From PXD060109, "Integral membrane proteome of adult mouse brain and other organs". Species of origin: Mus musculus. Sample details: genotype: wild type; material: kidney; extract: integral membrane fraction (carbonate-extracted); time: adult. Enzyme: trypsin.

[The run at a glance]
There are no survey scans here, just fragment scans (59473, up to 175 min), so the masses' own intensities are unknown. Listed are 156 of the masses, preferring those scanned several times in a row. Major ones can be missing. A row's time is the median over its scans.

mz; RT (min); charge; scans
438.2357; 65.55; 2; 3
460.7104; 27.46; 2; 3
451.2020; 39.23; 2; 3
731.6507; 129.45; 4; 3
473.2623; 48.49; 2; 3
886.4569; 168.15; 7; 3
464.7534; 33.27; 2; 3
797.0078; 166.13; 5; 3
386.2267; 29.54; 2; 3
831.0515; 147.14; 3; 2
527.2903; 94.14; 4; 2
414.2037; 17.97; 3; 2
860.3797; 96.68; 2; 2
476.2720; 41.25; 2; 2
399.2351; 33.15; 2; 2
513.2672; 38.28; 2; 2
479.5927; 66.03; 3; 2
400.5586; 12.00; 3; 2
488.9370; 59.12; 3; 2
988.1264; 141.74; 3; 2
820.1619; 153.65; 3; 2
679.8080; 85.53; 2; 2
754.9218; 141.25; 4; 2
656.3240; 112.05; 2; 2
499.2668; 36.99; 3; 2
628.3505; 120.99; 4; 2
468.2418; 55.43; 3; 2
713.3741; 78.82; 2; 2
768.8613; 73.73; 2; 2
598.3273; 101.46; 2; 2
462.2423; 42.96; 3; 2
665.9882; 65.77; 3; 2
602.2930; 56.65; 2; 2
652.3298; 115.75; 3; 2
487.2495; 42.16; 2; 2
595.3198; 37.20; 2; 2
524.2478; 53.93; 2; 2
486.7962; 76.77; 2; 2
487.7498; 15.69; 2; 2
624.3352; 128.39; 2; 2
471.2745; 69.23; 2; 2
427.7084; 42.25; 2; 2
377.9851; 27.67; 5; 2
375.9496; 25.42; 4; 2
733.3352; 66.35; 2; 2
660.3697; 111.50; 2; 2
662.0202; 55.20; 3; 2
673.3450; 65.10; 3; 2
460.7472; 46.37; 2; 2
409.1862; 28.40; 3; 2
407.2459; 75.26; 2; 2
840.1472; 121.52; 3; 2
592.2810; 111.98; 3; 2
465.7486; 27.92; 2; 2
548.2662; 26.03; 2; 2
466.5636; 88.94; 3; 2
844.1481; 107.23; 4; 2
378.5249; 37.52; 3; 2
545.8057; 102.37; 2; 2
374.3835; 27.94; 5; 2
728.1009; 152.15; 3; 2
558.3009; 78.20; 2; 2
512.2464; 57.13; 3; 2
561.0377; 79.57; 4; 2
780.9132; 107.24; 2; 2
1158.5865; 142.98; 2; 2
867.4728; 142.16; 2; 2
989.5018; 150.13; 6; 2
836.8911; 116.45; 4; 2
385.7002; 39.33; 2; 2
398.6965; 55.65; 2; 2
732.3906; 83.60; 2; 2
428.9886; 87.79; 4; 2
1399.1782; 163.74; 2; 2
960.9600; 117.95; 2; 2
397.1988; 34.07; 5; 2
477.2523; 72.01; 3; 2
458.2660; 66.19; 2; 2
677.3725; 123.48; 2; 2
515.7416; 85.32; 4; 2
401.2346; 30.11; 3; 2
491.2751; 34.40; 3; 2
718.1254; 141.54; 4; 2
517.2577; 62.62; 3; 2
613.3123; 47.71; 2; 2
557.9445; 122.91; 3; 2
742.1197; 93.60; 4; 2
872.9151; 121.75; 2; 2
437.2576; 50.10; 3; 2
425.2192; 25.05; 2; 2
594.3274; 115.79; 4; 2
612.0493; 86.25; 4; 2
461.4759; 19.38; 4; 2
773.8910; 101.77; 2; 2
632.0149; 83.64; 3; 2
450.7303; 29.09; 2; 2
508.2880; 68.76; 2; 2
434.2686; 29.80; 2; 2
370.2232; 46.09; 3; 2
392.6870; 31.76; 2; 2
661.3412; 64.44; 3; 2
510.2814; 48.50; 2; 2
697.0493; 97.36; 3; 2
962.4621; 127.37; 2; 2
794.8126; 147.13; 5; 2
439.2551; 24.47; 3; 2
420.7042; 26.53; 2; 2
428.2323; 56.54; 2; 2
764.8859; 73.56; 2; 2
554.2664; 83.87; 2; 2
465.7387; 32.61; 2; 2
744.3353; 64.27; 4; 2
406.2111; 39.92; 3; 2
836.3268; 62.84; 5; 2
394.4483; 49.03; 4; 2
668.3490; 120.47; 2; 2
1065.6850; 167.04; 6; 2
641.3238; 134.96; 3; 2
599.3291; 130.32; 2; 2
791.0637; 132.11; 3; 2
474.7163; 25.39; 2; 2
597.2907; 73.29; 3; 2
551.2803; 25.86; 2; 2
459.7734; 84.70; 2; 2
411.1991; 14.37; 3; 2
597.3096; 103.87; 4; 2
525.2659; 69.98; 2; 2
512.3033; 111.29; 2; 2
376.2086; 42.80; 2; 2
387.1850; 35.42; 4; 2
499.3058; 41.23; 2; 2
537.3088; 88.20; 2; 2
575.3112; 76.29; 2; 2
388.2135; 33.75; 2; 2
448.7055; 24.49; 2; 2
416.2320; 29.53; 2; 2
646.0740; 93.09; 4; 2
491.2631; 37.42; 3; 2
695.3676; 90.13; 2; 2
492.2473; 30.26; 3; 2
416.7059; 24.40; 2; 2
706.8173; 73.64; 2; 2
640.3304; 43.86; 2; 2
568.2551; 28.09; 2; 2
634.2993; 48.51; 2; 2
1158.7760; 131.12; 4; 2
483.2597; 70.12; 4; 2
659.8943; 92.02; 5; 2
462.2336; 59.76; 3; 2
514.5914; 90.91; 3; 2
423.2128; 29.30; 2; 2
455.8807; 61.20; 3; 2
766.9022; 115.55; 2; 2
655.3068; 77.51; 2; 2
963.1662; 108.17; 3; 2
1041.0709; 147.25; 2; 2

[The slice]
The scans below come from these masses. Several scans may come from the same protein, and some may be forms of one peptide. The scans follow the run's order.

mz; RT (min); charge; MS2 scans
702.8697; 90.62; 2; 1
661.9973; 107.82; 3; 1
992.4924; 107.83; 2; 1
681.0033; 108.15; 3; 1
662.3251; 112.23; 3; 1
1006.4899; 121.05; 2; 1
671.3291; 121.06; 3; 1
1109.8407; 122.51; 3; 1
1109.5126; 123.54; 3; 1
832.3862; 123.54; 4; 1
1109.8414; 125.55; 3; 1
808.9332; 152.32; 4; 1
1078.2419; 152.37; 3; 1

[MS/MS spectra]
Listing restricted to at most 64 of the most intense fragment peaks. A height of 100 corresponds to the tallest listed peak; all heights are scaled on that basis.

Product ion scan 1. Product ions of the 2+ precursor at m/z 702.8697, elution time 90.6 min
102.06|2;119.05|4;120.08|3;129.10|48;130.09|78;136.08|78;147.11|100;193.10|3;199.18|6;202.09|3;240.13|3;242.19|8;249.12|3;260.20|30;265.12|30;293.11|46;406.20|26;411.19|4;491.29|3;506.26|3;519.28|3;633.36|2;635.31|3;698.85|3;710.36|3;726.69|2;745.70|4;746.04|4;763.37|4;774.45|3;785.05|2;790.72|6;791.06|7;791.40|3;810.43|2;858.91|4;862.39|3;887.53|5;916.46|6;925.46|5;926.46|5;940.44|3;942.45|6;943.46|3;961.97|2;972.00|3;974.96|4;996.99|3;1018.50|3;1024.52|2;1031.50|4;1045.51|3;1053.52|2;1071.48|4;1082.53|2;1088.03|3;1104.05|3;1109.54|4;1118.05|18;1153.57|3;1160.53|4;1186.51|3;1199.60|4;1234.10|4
Suggested sequence: no confident match

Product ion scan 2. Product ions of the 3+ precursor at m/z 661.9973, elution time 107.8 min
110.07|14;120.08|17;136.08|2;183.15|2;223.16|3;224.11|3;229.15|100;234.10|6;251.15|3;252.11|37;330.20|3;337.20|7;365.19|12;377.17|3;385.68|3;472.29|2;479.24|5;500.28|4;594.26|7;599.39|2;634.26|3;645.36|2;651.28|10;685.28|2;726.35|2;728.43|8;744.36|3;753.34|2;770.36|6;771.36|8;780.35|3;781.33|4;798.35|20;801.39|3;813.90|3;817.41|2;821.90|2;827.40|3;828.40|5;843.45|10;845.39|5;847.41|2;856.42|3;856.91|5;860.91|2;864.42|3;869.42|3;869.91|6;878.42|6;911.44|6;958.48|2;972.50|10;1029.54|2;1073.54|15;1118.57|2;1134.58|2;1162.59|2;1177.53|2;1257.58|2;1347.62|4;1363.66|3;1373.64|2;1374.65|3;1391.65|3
Suggested sequence: GGHINDGFLTEDERLTPL (99%)
From: Collectrin (Cltrn, Q9ESG4)
Peak labels:
110.07|14 (immonium H);120.08|17 (immonium F);136.08|2 (unknown);183.15|2 (unknown);223.16|3 (internal HI-28);224.11|3 (a3);229.15|100 (y2);234.10|6 (b3-18);251.15|3 (internal HI);252.11|37 (b3);330.20|3 (y3);337.20|7 (a4);365.19|12 (b4);377.17|3 (unknown);385.68|3 (unknown);472.29|2 (unknown);479.24|5 (b5);500.28|4 (internal ERLT);594.26|7 (b6);599.39|2 (y5);634.26|3 (b7-17);645.36|2 (unknown);651.28|10 (b7);685.28|2 (unknown);726.35|2 (unknown);728.43|8 (y6);744.36|3 (unknown);753.34|2 (unknown);770.36|6 (a8);771.36|8 (b14^2);780.35|3 (b8-18);781.33|4 (b8-17);798.35|20 (b8);801.39|3 (y14-18^2);813.90|3 (unknown);817.41|2 (unknown);821.90|2 (unknown);827.40|3 (unknown);828.40|5 (unknown);843.45|10 (y7);845.39|5 (unknown);847.41|2 (unknown);856.42|3 (unknown);856.91|5 (unknown);860.91|2 (unknown);864.42|3 (unknown);869.42|3 (b16-18^2);869.91|6 (b16-18^2 M+1);878.42|6 (b16^2);911.44|6 (b9);958.48|2 (unknown);972.50|10 (y8);1029.54|2 (unknown);1073.54|15 (y9);1118.57|2 (unknown);1134.58|2 (unknown);1162.59|2 (unknown);1177.53|2 (unknown);1257.58|2 (unknown);1347.62|4 (unknown);1363.66|3 (unknown);1373.64|2 (unknown);1374.65|3 (unknown);1391.65|3 (unknown)

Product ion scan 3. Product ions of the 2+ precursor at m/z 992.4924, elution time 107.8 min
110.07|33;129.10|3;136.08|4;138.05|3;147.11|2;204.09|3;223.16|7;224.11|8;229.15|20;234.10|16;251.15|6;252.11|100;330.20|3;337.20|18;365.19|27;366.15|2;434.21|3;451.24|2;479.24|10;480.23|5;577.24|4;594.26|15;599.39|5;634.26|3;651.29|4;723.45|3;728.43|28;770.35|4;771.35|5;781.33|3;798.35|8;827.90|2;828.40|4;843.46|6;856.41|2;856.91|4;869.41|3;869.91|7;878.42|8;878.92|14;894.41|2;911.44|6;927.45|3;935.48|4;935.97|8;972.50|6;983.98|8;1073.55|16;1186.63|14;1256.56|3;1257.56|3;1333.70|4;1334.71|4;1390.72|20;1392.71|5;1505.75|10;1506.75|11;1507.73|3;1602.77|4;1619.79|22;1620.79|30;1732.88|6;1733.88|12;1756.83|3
The same neutral mass as scan 2, in a different charge state and at about the same time. Shared peaks include that scan's b16^2, y2, y3, y5, y6, y7, y8 and y9.
Suggested sequence: GGHINDGFLTEDERLTPL (99%)
From: Collectrin (Cltrn, Q9ESG4)
Peak labels:
110.07|33 (immonium H);129.10|3 (unknown);136.08|4 (unknown);138.05|3 (unknown);147.11|2 (unknown);204.09|3 (unknown);223.16|7 (internal HI-28);224.11|8 (a3);229.15|20 (y2);234.10|16 (b3-18);251.15|6 (internal HI);252.11|100 (b3);330.20|3 (y3);337.20|18 (a4);365.19|27 (b4);366.15|2 (unknown);434.21|3 (unknown);451.24|2 (a5);479.24|10 (b5);480.23|5 (unknown);577.24|4 (b6-17);594.26|15 (b6);599.39|5 (y5);634.26|3 (b7-17);651.29|4 (b7);723.45|3 (unknown);728.43|28 (y6);770.35|4 (a8);771.35|5 (b14^2);781.33|3 (b8-17);798.35|8 (b8);827.90|2 (b15^2);828.40|4 (b15^2 M+1);843.46|6 (y7);856.41|2 (unknown);856.91|4 (unknown);869.41|3 (b16-18^2);869.91|7 (b16-17^2);878.42|8 (b16^2);878.92|14 (b16^2 M+1);894.41|2 (b9-17);911.44|6 (b9);927.45|3 (unknown);935.48|4 (y16^2);935.97|8 (unknown);972.50|6 (y8);983.98|8 (p-17^2);1073.55|16 (y9);1186.63|14 (y10);1256.56|3 (b12);1257.56|3 (b12 M+1);1333.70|4 (y11);1334.71|4 (y11 M+1);1390.72|20 (y12);1392.71|5 (unknown);1505.75|10 (y13);1506.75|11 (y13 M+1);1507.73|3 (unknown);1602.77|4 (y14-17);1619.79|22 (y14);1620.79|30 (y14 M+1);1732.88|6 (y15);1733.88|12 (y15 M+1);1756.83|3 (unknown)

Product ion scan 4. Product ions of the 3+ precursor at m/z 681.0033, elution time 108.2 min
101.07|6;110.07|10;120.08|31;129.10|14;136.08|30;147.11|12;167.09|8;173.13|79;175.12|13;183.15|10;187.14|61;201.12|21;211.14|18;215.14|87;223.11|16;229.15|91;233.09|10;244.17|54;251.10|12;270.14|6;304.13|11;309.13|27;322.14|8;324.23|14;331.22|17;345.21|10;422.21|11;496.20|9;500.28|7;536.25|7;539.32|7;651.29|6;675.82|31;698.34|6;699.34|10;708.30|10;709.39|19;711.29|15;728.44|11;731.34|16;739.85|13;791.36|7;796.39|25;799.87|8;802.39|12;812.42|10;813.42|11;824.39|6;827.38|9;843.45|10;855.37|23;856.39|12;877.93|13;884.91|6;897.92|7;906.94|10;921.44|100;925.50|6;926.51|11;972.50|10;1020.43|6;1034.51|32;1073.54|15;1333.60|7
Suggested sequence: GGH[Carbamidomethyl]INDGFLTEDERLTPL (45%); else [Carbamidomethyl]-GGHINDGFLTEDERLTPL (30%)
These differ only in where the modification sits.
From: Collectrin (Cltrn, Q9ESG4), if the peptide is right
Peak labels, assuming the first:
101.07|6 (unknown);110.07|10 (immonium H);120.08|31 (immonium F);129.10|14 (unknown);136.08|30 (unknown);147.11|12 (unknown);167.09|8 (unknown);173.13|79 (unknown);175.12|13 (unknown);183.15|10 (unknown);187.14|61 (unknown);201.12|21 (unknown);211.14|18 (y2-18);215.14|87 (unknown);223.11|16 (unknown);229.15|91 (y2);233.09|10 (unknown);244.17|54 (unknown);251.10|12 (unknown);270.14|6 (unknown);304.13|11 (unknown);309.13|27 (b3);322.14|8 (unknown);324.23|14 (unknown);331.22|17 (unknown);345.21|10 (unknown);422.21|11 (b4);496.20|9 (unknown);500.28|7 (internal ERLT);536.25|7 (b5);539.32|7 (unknown);651.29|6 (b6);675.82|31 (unknown);698.34|6 (unknown);699.34|10 (unknown);708.30|10 (b7);709.39|19 (unknown);711.29|15 (unknown);728.44|11 (y6);731.34|16 (unknown);739.85|13 (unknown);791.36|7 (b14-17^2);796.39|25 (unknown);799.87|8 (b14^2);802.39|12 (unknown);812.42|10 (unknown);813.42|11 (unknown);824.39|6 (unknown);827.38|9 (a8);843.45|10 (y7);855.37|23 (b8);856.39|12 (b15^2);877.93|13 (unknown);884.91|6 (unknown);897.92|7 (b16-18^2);906.94|10 (b16^2);921.44|100 (unknown);925.50|6 (unknown);926.51|11 (unknown);972.50|10 (y8);1020.43|6 (unknown);1034.51|32 (unknown);1073.54|15 (y9);1333.60|7 (unknown)

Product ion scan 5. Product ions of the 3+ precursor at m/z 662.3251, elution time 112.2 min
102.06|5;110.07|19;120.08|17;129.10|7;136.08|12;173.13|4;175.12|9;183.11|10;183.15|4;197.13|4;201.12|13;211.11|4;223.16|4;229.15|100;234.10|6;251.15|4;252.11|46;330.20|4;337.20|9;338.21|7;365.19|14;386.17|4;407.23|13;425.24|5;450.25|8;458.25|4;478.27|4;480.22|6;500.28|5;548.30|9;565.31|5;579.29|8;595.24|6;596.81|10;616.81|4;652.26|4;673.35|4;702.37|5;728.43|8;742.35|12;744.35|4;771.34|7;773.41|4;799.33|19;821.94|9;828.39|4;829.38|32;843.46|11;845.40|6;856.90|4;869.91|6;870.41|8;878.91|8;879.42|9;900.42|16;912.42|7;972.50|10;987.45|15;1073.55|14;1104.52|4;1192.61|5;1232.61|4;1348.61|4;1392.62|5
Relative to scan 3, the neutral mass is about 0.98 Da heavier. The peaks in common include scan 3's b3, b4, y2, y3, y6, y7, y8 and y9. Shifted by that mass: scan 3's b5 to 480.22, b6 to 595.24, b7 to 652.26, b8 to 799.33, b9 to 912.42.
Suggested sequence: GGHIN[Deamidated]DGFLTEDERLTPL (99%)
From: Collectrin (Cltrn, Q9ESG4)
Peak labels:
102.06|5 (immonium E);110.07|19 (immonium H);120.08|17 (immonium F);129.10|7 (unknown);136.08|12 (unknown);173.13|4 (unknown);175.12|9 (unknown);183.11|10 (unknown);183.15|4 (unknown);197.13|4 (unknown);201.12|13 (unknown);211.11|4 (unknown);223.16|4 (internal HI-28);229.15|100 (y2);234.10|6 (b3-18);251.15|4 (internal HI);252.11|46 (b3);330.20|4 (y3);337.20|9 (a4);338.21|7 (unknown);365.19|14 (b4);386.17|4 (unknown);407.23|13 (unknown);425.24|5 (unknown);450.25|8 (unknown);458.25|4 (unknown);478.27|4 (unknown);480.22|6 (b5);500.28|5 (internal ERLT);548.30|9 (unknown);565.31|5 (unknown);579.29|8 (unknown);595.24|6 (b6);596.81|10 (unknown);616.81|4 (unknown);652.26|4 (b7);673.35|4 (unknown);702.37|5 (unknown);728.43|8 (y6);742.35|12 (unknown);744.35|4 (unknown);771.34|7 (a8);773.41|4 (unknown);799.33|19 (b8);821.94|9 (unknown);828.39|4 (b15^2);829.38|32 (unknown);843.46|11 (y7);845.40|6 (unknown);856.90|4 (unknown);869.91|6 (b16-18^2);870.41|8 (b16-17^2);878.91|8 (b16^2);879.42|9 (b16^2 M+1);900.42|16 (unknown);912.42|7 (b9);972.50|10 (y8);987.45|15 (unknown);1073.55|14 (y9);1104.52|4 (unknown);1192.61|5 (unknown);1232.61|4 (unknown);1348.61|4 (unknown);1392.62|5 (unknown)

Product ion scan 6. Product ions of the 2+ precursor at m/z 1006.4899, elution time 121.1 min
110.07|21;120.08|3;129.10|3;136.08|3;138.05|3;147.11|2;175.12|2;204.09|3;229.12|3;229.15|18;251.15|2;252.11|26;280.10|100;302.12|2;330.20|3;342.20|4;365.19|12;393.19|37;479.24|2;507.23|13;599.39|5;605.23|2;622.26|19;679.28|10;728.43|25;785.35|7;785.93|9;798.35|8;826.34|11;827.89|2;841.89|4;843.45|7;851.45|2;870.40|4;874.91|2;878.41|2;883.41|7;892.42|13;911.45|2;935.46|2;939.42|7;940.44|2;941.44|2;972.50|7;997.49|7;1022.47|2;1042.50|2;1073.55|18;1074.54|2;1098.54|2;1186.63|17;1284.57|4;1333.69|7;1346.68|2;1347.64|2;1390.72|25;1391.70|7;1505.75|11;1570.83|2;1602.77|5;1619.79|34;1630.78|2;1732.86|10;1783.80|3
Against scan 3, this peptide measures about 28.00 Da heavier. The peaks in common include that scan's y9, y10, y11, y12, y13, y14, y15 and y16^2. Shifted by that mass: scan 3's b3 to 280.10, b4 to 393.19, b5 to 507.23, b6 to 622.26, b7 to 679.28.
Suggested sequence: [Formyl]-GGHINDGFLTEDERLTPL (90%)
From: Collectrin (Cltrn, Q9ESG4)
Peak labels:
110.07|21 (immonium H);120.08|3 (immonium F);129.10|3 (unknown);136.08|3 (unknown);138.05|3 (unknown);147.11|2 (unknown);175.12|2 (unknown);204.09|3 (unknown);229.12|3 (unknown);229.15|18 (y2);251.15|2 (internal HI);252.11|26 (a3);280.10|100 (b3);302.12|2 (unknown);330.20|3 (y3);342.20|4 (unknown);365.19|12 (a4);393.19|37 (b4);479.24|2 (a5);507.23|13 (b5);599.39|5 (y5);605.23|2 (b6-17);622.26|19 (b6);679.28|10 (b7);728.43|25 (y6);785.35|7 (b14^2);785.93|9 (unknown);798.35|8 (a8);826.34|11 (b8);827.89|2 (unknown);841.89|4 (b15^2);843.45|7 (y7);851.45|2 (unknown);870.40|4 (unknown);874.91|2 (unknown);878.41|2 (unknown);883.41|7 (b16-18^2);892.42|13 (b16^2);911.45|2 (unknown);935.46|2 (y16^2);939.42|7 (b9);940.44|2 (unknown);941.44|2 (unknown);972.50|7 (y8);997.49|7 (p-18^2);1022.47|2 (b10-18);1042.50|2 (unknown);1073.55|18 (y9);1074.54|2 (unknown);1098.54|2 (unknown);1186.63|17 (y10);1284.57|4 (unknown);1333.69|7 (y11);1346.68|2 (unknown);1347.64|2 (unknown);1390.72|25 (y12);1391.70|7 (unknown);1505.75|11 (y13);1570.83|2 (unknown);1602.77|5 (y14-17);1619.79|34 (y14);1630.78|2 (unknown);1732.86|10 (y15);1783.80|3 (unknown)

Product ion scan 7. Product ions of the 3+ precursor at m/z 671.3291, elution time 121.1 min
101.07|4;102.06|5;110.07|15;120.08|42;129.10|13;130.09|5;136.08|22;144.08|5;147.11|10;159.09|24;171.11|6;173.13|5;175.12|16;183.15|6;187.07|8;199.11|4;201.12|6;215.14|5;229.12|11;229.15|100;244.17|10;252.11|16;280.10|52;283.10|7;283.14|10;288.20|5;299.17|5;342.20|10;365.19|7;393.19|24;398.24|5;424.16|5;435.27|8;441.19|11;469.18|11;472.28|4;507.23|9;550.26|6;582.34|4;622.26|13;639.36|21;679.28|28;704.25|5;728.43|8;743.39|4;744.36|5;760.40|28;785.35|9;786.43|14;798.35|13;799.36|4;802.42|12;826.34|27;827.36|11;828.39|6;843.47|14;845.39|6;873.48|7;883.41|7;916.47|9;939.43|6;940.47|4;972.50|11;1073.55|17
Same neutral mass as scan 6, at another charge and at about the same time. Shared peaks include that scan's b8, b9, b14^2, y2, y6, y7, y8 and y9.
Suggested sequence: [Formyl]-GGHINDGFLTEDERLTPL (85%)
From: Collectrin (Cltrn, Q9ESG4)
Peak labels:
101.07|4 (unknown);102.06|5 (immonium E);110.07|15 (immonium H);120.08|42 (immonium F);129.10|13 (unknown);130.09|5 (unknown);136.08|22 (unknown);144.08|5 (unknown);147.11|10 (unknown);159.09|24 (unknown);171.11|6 (internal TP-28);173.13|5 (unknown);175.12|16 (unknown);183.15|6 (unknown);187.07|8 (unknown);199.11|4 (internal TP);201.12|6 (unknown);215.14|5 (internal LT);229.12|11 (unknown);229.15|100 (y2);244.17|10 (unknown);252.11|16 (a3);280.10|52 (b3);283.10|7 (unknown);283.14|10 (unknown);288.20|5 (unknown);299.17|5 (unknown);342.20|10 (unknown);365.19|7 (a4);393.19|24 (b4);398.24|5 (unknown);424.16|5 (unknown);435.27|8 (unknown);441.19|11 (unknown);469.18|11 (unknown);472.28|4 (unknown);507.23|9 (b5);550.26|6 (unknown);582.34|4 (unknown);622.26|13 (b6);639.36|21 (unknown);679.28|28 (b7);704.25|5 (unknown);728.43|8 (y6);743.39|4 (unknown);744.36|5 (y13-18^2);760.40|28 (unknown);785.35|9 (b14^2);786.43|14 (unknown);798.35|13 (a8);799.36|4 (unknown);802.42|12 (unknown);826.34|27 (b8);827.36|11 (unknown);828.39|6 (unknown);843.47|14 (y7);845.39|6 (unknown);873.48|7 (unknown);883.41|7 (b16-18^2);916.47|9 (unknown);939.43|6 (b9);940.47|4 (unknown);972.50|11 (y8);1073.55|17 (y9)

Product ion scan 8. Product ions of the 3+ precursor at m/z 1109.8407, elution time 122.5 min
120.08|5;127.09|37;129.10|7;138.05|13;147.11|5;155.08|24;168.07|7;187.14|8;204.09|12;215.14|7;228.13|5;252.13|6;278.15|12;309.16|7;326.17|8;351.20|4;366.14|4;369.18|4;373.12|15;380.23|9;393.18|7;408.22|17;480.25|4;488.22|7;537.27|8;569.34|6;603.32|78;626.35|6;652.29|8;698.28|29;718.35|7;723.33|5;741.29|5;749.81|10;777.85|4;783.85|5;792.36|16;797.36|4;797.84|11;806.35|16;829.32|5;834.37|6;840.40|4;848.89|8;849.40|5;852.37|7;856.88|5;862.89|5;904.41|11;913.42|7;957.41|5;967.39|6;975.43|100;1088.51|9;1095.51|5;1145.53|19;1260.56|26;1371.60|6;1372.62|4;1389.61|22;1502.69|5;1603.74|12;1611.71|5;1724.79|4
Suggested sequence: GPPGVEDAEDKC[Carbamidomethyl]ENIITIEN[Deamidated]GIPC[Carbamidomethyl]DPLDMK (99%)
From: Collectrin (Cltrn, Q9ESG4)
Peak labels:
120.08|5 (unknown);127.09|37 (a2);129.10|7 (y1-18);138.05|13 (unknown);147.11|5 (y1);155.08|24 (b2);168.07|7 (unknown);187.14|8 (internal IT-28);204.09|12 (unknown);215.14|7 (internal IT);228.13|5 (internal NI);252.13|6 (b3);278.15|12 (y2);309.16|7 (b4);326.17|8 (internal DPL);351.20|4 (internal PPGV);366.14|4 (unknown);369.18|4 (unknown);373.12|15 (internal PC[Carbamidomethyl]D);380.23|9 (a5);393.18|7 (y3);408.22|17 (b5);480.25|4 (internal PPGVE);488.22|7 (y8^2);537.27|8 (b6);569.34|6 (unknown);603.32|78 (y5);626.35|6 (unknown);652.29|8 (b7);698.28|29 (internal PC[Carbamidomethyl]DPLD);718.35|7 (y6);723.33|5 (b8);741.29|5 (b14-17^2);749.81|10 (b14^2);777.85|4 (unknown);783.85|5 (unknown);792.36|16 (unknown);797.36|4 (b15-18^2);797.84|11 (b15-17^2);806.35|16 (b15^2);829.32|5 (unknown);834.37|6 (b9-18);840.40|4 (unknown);848.89|8 (unknown);849.40|5 (unknown);852.37|7 (b9);856.88|5 (unknown);862.89|5 (b16^2);904.41|11 (b17-18^2);913.42|7 (b17^2);957.41|5 (y8-18);967.39|6 (b10);975.43|100 (y8);1088.51|9 (y9);1095.51|5 (unknown);1145.53|19 (y10);1260.56|26 (y11);1371.60|6 (y12-18);1372.62|4 (unknown);1389.61|22 (y12);1502.69|5 (y13);1603.74|12 (y14);1611.71|5 (b15);1724.79|4 (b16)

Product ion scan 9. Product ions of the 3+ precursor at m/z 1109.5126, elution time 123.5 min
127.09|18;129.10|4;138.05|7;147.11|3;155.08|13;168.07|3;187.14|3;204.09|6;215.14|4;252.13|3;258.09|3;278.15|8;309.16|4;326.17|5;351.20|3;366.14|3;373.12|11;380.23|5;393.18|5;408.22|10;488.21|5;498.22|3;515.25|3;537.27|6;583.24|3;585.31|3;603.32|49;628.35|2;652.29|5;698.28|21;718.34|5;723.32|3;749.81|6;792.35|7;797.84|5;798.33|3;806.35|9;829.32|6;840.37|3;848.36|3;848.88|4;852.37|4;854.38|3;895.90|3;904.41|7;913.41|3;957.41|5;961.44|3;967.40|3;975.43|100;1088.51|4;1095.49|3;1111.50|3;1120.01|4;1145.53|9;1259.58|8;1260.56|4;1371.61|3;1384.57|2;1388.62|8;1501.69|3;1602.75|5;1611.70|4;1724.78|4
Relative to scan 8, this peptide measures about 0.98 Da lighter. The peaks in common include scan 8's y2, y3, y5, y6, y8, y8^2, y9 and y10. Shifted by that mass: scan 8's y11 to 1259.58, y12 to 1388.62, y13 to 1501.69, y14 to 1602.75.
Suggested sequence: GPPGVEDAEDKC[Carbamidomethyl]ENIITIENGIPC[Carbamidomethyl]DPLDMK (99%)
From: Collectrin (Cltrn, Q9ESG4)
Peak labels:
127.09|18 (a2);129.10|4 (y1-18);138.05|7 (unknown);147.11|3 (y1);155.08|13 (b2);168.07|3 (unknown);187.14|3 (internal IT-28);204.09|6 (unknown);215.14|4 (internal IT);252.13|3 (b3);258.09|3 (internal PC[Carbamidomethyl]);278.15|8 (y2);309.16|4 (b4);326.17|5 (internal DPL);351.20|3 (internal PPGV);366.14|3 (unknown);373.12|11 (internal PC[Carbamidomethyl]D);380.23|5 (a5);393.18|5 (y3);408.22|10 (b5);488.21|5 (y8^2);498.22|3 (internal PGVED);515.25|3 (unknown);537.27|6 (b6);583.24|3 (unknown);585.31|3 (y5-18);603.32|49 (y5);628.35|2 (unknown);652.29|5 (unknown);698.28|21 (internal PC[Carbamidomethyl]DPLD);718.34|5 (y6);723.32|3 (b8);749.81|6 (b14^2);792.35|7 (unknown);797.84|5 (b15-17^2);798.33|3 (unknown);806.35|9 (b15^2);829.32|6 (unknown);840.37|3 (unknown);848.36|3 (unknown);848.88|4 (unknown);852.37|4 (b9);854.38|3 (b16-17^2);895.90|3 (unknown);904.41|7 (b17-18^2);913.41|3 (b17^2);957.41|5 (y8-18);961.44|3 (b18-17^2);967.40|3 (b10);975.43|100 (y8);1088.51|4 (y9);1095.49|3 (b11);1111.50|3 (b21-17^2);1120.01|4 (b21^2);1145.53|9 (y10);1259.58|8 (y11);1260.56|4 (unknown);1371.61|3 (unknown);1384.57|2 (b13);1388.62|8 (y12);1501.69|3 (y13);1602.75|5 (y14);1611.70|4 (b15);1724.78|4 (b16)

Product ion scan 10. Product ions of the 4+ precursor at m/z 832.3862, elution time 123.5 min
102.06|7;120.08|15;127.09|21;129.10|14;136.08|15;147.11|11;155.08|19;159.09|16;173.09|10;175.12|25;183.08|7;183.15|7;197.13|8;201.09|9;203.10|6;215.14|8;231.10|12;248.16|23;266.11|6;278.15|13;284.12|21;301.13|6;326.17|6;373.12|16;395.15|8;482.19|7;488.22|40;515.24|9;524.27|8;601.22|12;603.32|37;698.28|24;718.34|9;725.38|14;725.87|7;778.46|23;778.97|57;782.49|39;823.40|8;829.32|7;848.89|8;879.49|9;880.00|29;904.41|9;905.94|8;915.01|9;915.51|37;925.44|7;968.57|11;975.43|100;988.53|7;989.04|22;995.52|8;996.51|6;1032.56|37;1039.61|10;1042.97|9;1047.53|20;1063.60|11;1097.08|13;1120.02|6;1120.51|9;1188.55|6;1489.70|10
The same neutral mass as scan 9, in a different charge state and at about the same time. Shared peaks include that scan's b2, b21^2, y1, y2, y5, y6, y8 and y8^2.
Suggested sequence: GPPGVEDAEDKC[Carbamidomethyl]ENIITIENGIPC[Carbamidomethyl]DPLDMK (60%)
From: Collectrin (Cltrn, Q9ESG4), if the peptide is right
Peak labels:
102.06|7 (immonium E);120.08|15 (unknown);127.09|21 (a2);129.10|14 (y1-18);136.08|15 (unknown);147.11|11 (y1);155.08|19 (b2);159.09|16 (unknown);173.09|10 (unknown);175.12|25 (unknown);183.08|7 (unknown);183.15|7 (unknown);197.13|8 (unknown);201.09|9 (unknown);203.10|6 (unknown);215.14|8 (unknown);231.10|12 (unknown);248.16|23 (unknown);266.11|6 (unknown);278.15|13 (y2);284.12|21 (unknown);301.13|6 (unknown);326.17|6 (internal DPL);373.12|16 (internal PC[Carbamidomethyl]D);395.15|8 (unknown);482.19|7 (unknown);488.22|40 (y8^2);515.24|9 (unknown);524.27|8 (unknown);601.22|12 (unknown);603.32|37 (y5);698.28|24 (internal PC[Carbamidomethyl]DPLD);718.34|9 (y6);725.38|14 (unknown);725.87|7 (unknown);778.46|23 (unknown);778.97|57 (unknown);782.49|39 (unknown);823.40|8 (unknown);829.32|7 (unknown);848.89|8 (unknown);879.49|9 (unknown);880.00|29 (unknown);904.41|9 (b17-18^2);905.94|8 (unknown);915.01|9 (unknown);915.51|37 (unknown);925.44|7 (unknown);968.57|11 (unknown);975.43|100 (y8);988.53|7 (unknown);989.04|22 (unknown);995.52|8 (unknown);996.51|6 (unknown);1032.56|37 (unknown);1039.61|10 (unknown);1042.97|9 (unknown);1047.53|20 (unknown);1063.60|11 (unknown);1097.08|13 (unknown);1120.02|6 (b21^2);1120.51|9 (b21^2 M+1);1188.55|6 (unknown);1489.70|10 (unknown)

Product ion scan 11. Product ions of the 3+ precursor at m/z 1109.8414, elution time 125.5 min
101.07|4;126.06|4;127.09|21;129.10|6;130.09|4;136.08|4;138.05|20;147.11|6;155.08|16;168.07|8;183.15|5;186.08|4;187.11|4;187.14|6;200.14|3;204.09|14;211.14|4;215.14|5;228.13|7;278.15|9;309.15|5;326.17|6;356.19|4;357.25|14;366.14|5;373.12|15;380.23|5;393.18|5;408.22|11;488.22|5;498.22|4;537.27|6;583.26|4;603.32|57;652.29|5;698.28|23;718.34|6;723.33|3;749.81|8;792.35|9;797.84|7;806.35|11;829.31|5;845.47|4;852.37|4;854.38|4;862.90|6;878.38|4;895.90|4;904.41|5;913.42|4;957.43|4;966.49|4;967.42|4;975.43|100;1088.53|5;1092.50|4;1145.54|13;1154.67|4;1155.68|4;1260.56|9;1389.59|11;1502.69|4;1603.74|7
The same precursor as scan 8, but 3 min later. Shared peaks include that scan's y6, y8, y8^2, y10, y11, y12, y13 and y14.
Suggested sequence: GPPGVEDAEDKC[Carbamidomethyl]ENIITIEN[Deamidated]GIPC[Carbamidomethyl]DPLDMK (99%)
From: Collectrin (Cltrn, Q9ESG4)
Peak labels:
101.07|4 (unknown);126.06|4 (unknown);127.09|21 (a2);129.10|6 (y1-18);130.09|4 (y1-17);136.08|4 (unknown);138.05|20 (unknown);147.11|6 (y1);155.08|16 (b2);168.07|8 (unknown);183.15|5 (internal IP-28);186.08|4 (unknown);187.11|4 (unknown);187.14|6 (internal IT-28);200.14|3 (internal NI-28);204.09|14 (unknown);211.14|4 (internal IP);215.14|5 (internal IT);228.13|7 (internal NI);278.15|9 (y2);309.15|5 (b4);326.17|6 (internal DPL);356.19|4 (unknown);357.25|14 (unknown);366.14|5 (unknown);373.12|15 (internal PC[Carbamidomethyl]D);380.23|5 (a5);393.18|5 (y3);408.22|11 (b5);488.22|5 (y8^2);498.22|4 (internal PGVED);537.27|6 (b6);583.26|4 (internal PC[Carbamidomethyl]DPL);603.32|57 (y5);652.29|5 (b7);698.28|23 (internal PC[Carbamidomethyl]DPLD);718.34|6 (y6);723.33|3 (b8);749.81|8 (b14^2);792.35|9 (unknown);797.84|7 (b15-17^2);806.35|11 (b15^2);829.31|5 (unknown);845.47|4 (unknown);852.37|4 (b9);854.38|4 (b16-17^2);862.90|6 (b16^2);878.38|4 (y7);895.90|4 (unknown);904.41|5 (b17-18^2);913.42|4 (b17^2);957.43|4 (y8-18);966.49|4 (unknown);967.42|4 (unknown);975.43|100 (y8);1088.53|5 (unknown);1092.50|4 (unknown);1145.54|13 (y10);1154.67|4 (unknown);1155.68|4 (unknown);1260.56|9 (y11);1389.59|11 (y12);1502.69|4 (y13);1603.74|7 (y14)

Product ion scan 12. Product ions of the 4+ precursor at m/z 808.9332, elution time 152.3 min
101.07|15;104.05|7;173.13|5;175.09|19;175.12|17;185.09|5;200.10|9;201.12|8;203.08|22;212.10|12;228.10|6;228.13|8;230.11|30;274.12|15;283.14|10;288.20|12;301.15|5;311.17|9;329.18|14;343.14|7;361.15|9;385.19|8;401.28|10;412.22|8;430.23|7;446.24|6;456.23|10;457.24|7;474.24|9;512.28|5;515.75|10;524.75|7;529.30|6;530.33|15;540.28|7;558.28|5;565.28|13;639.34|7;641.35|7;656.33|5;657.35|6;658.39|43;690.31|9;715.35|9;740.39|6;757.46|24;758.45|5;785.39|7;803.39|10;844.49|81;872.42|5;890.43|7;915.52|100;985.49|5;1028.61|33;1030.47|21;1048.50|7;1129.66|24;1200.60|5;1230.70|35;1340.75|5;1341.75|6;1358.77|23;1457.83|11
Suggested sequence: MAASLSELSGTVAQTVTQVQTTLASVQELLR (99%)
From: Peroxisomal membrane protein PEX14 (Pex14, Q9R0A0)
Peak labels:
101.07|15 (immonium Q);104.05|7 (immonium M);173.13|5 (internal SL-28);175.09|19 (a2);175.12|17 (y1);185.09|5 (unknown);200.10|9 (internal AQ);201.12|8 (internal SL);203.08|22 (b2);212.10|12 (internal QT-18);228.10|6 (unknown);228.13|8 (internal QV);230.11|30 (internal QT);274.12|15 (b3);283.14|10 (internal AQT-18);288.20|12 (y2);301.15|5 (internal AQT);311.17|9 (internal QTV-18);329.18|14 (internal QTV);343.14|7 (b4-18);361.15|9 (b4);385.19|8 (unknown);401.28|10 (y3);412.22|8 (unknown);430.23|7 (internal QTVT);446.24|6 (a5);456.23|10 (b5-18);457.24|7 (internal TQVQ);474.24|9 (b5);512.28|5 (unknown);515.75|10 (unknown);524.75|7 (unknown);529.30|6 (unknown);530.33|15 (y4);540.28|7 (unknown);558.28|5 (unknown);565.28|13 (unknown);639.34|7 (unknown);641.35|7 (unknown);656.33|5 (unknown);657.35|6 (unknown);658.39|43 (y5);690.31|9 (b7);715.35|9 (unknown);740.39|6 (unknown);757.46|24 (y6);758.45|5 (unknown);785.39|7 (b8-18);803.39|10 (b8);844.49|81 (y7);872.42|5 (b9-18);890.43|7 (b9);915.52|100 (y8);985.49|5 (unknown);1028.61|33 (y9);1030.47|21 (unknown);1048.50|7 (b11);1129.66|24 (y10);1200.60|5 (b13-18);1230.70|35 (y11);1340.75|5 (y12-18);1341.75|6 (y12-18 M+1);1358.77|23 (y12);1457.83|11 (y13)

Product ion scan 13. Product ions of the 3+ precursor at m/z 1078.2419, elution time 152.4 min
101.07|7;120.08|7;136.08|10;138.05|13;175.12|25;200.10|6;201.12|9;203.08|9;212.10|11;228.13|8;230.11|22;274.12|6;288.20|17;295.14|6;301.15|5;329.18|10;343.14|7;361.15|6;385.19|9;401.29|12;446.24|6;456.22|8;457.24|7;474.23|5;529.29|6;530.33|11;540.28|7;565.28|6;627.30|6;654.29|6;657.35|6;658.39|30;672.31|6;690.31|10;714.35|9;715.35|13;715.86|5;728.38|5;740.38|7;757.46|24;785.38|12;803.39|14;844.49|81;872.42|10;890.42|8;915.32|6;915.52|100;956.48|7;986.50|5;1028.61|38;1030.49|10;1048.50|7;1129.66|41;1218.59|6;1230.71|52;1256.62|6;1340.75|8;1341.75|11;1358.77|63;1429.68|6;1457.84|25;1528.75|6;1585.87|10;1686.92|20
The same neutral mass as scan 12, at another charge and at about the same time. Recurring here: that scan's y6, y7, y8, y9, y10, y11, y12 and y13.
Suggested sequence: MAASLSELSGTVAQTVTQVQTTLASVQELLR (99%)
From: Peroxisomal membrane protein PEX14 (Pex14, Q9R0A0)
Peak labels:
101.07|7 (immonium Q);120.08|7 (unknown);136.08|10 (unknown);138.05|13 (unknown);175.12|25 (y1);200.10|6 (internal AQ);201.12|9 (internal SL);203.08|9 (b2);212.10|11 (internal QT-18);228.13|8 (internal QV);230.11|22 (internal QT);274.12|6 (b3);288.20|17 (y2);295.14|6 (unknown);301.15|5 (internal AQT);329.18|10 (internal QTV);343.14|7 (b4-18);361.15|6 (b4);385.19|9 (unknown);401.29|12 (y3);446.24|6 (a5);456.22|8 (b5-18);457.24|7 (unknown);474.23|5 (b5);529.29|6 (unknown);530.33|11 (y4);540.28|7 (unknown);565.28|6 (unknown);627.30|6 (unknown);654.29|6 (unknown);657.35|6 (unknown);658.39|30 (y5);672.31|6 (b7-18);690.31|10 (b7);714.35|9 (unknown);715.35|13 (unknown);715.86|5 (unknown);728.38|5 (unknown);740.38|7 (unknown);757.46|24 (y6);785.38|12 (b8-18);803.39|14 (b8);844.49|81 (y7);872.42|10 (b9-18);890.42|8 (b9);915.32|6 (unknown);915.52|100 (y8);956.48|7 (unknown);986.50|5 (unknown);1028.61|38 (y9);1030.49|10 (b11-18);1048.50|7 (b11);1129.66|41 (y10);1218.59|6 (b13);1230.71|52 (y11);1256.62|6 (unknown);1340.75|8 (y12-18);1341.75|11 (y12-17);1358.77|63 (y12);1429.68|6 (b15-18);1457.84|25 (y13);1528.75|6 (b16-18);1585.87|10 (y14);1686.92|20 (y15)

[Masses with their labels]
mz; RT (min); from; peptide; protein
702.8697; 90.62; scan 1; unknown; -
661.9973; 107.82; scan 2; GGHINDGFLTEDERLTPL; Cltrn
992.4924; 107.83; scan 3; GGHINDGFLTEDERLTPL; Cltrn
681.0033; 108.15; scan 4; GGH[Carbamidomethyl]INDGFLTEDERLTPL (only a guess); Cltrn, if the peptide is right
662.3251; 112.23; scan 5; GGHIN[Deamidated]DGFLTEDERLTPL; Cltrn
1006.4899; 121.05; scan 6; [Formyl]-GGHINDGFLTEDERLTPL; Cltrn
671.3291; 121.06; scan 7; [Formyl]-GGHINDGFLTEDERLTPL; Cltrn
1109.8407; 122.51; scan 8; GPPGVEDAEDKC[Carbamidomethyl]ENIITIEN[Deamidated]GIPC[Carbamidomethyl]DPLDMK; Cltrn
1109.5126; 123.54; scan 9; GPPGVEDAEDKC[Carbamidomethyl]ENIITIENGIPC[Carbamidomethyl]DPLDMK; Cltrn
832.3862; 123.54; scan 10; GPPGVEDAEDKC[Carbamidomethyl]ENIITIENGIPC[Carbamidomethyl]DPLDMK (uncertain); Cltrn, if the peptide is right
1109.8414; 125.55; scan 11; GPPGVEDAEDKC[Carbamidomethyl]ENIITIEN[Deamidated]GIPC[Carbamidomethyl]DPLDMK; Cltrn
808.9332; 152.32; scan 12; MAASLSELSGTVAQTVTQVQTTLASVQELLR; Pex14
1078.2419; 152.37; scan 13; MAASLSELSGTVAQTVTQVQTTLASVQELLR; Pex14

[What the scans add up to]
- Scans 2, 3, 5, 6, 7, 8, 9 and 11: 2 peptides of Collectrin (Cltrn, Q9ESG4). These scans cover residues 175-222 of its 222 residues. Scans 4 and 10 may belong here too.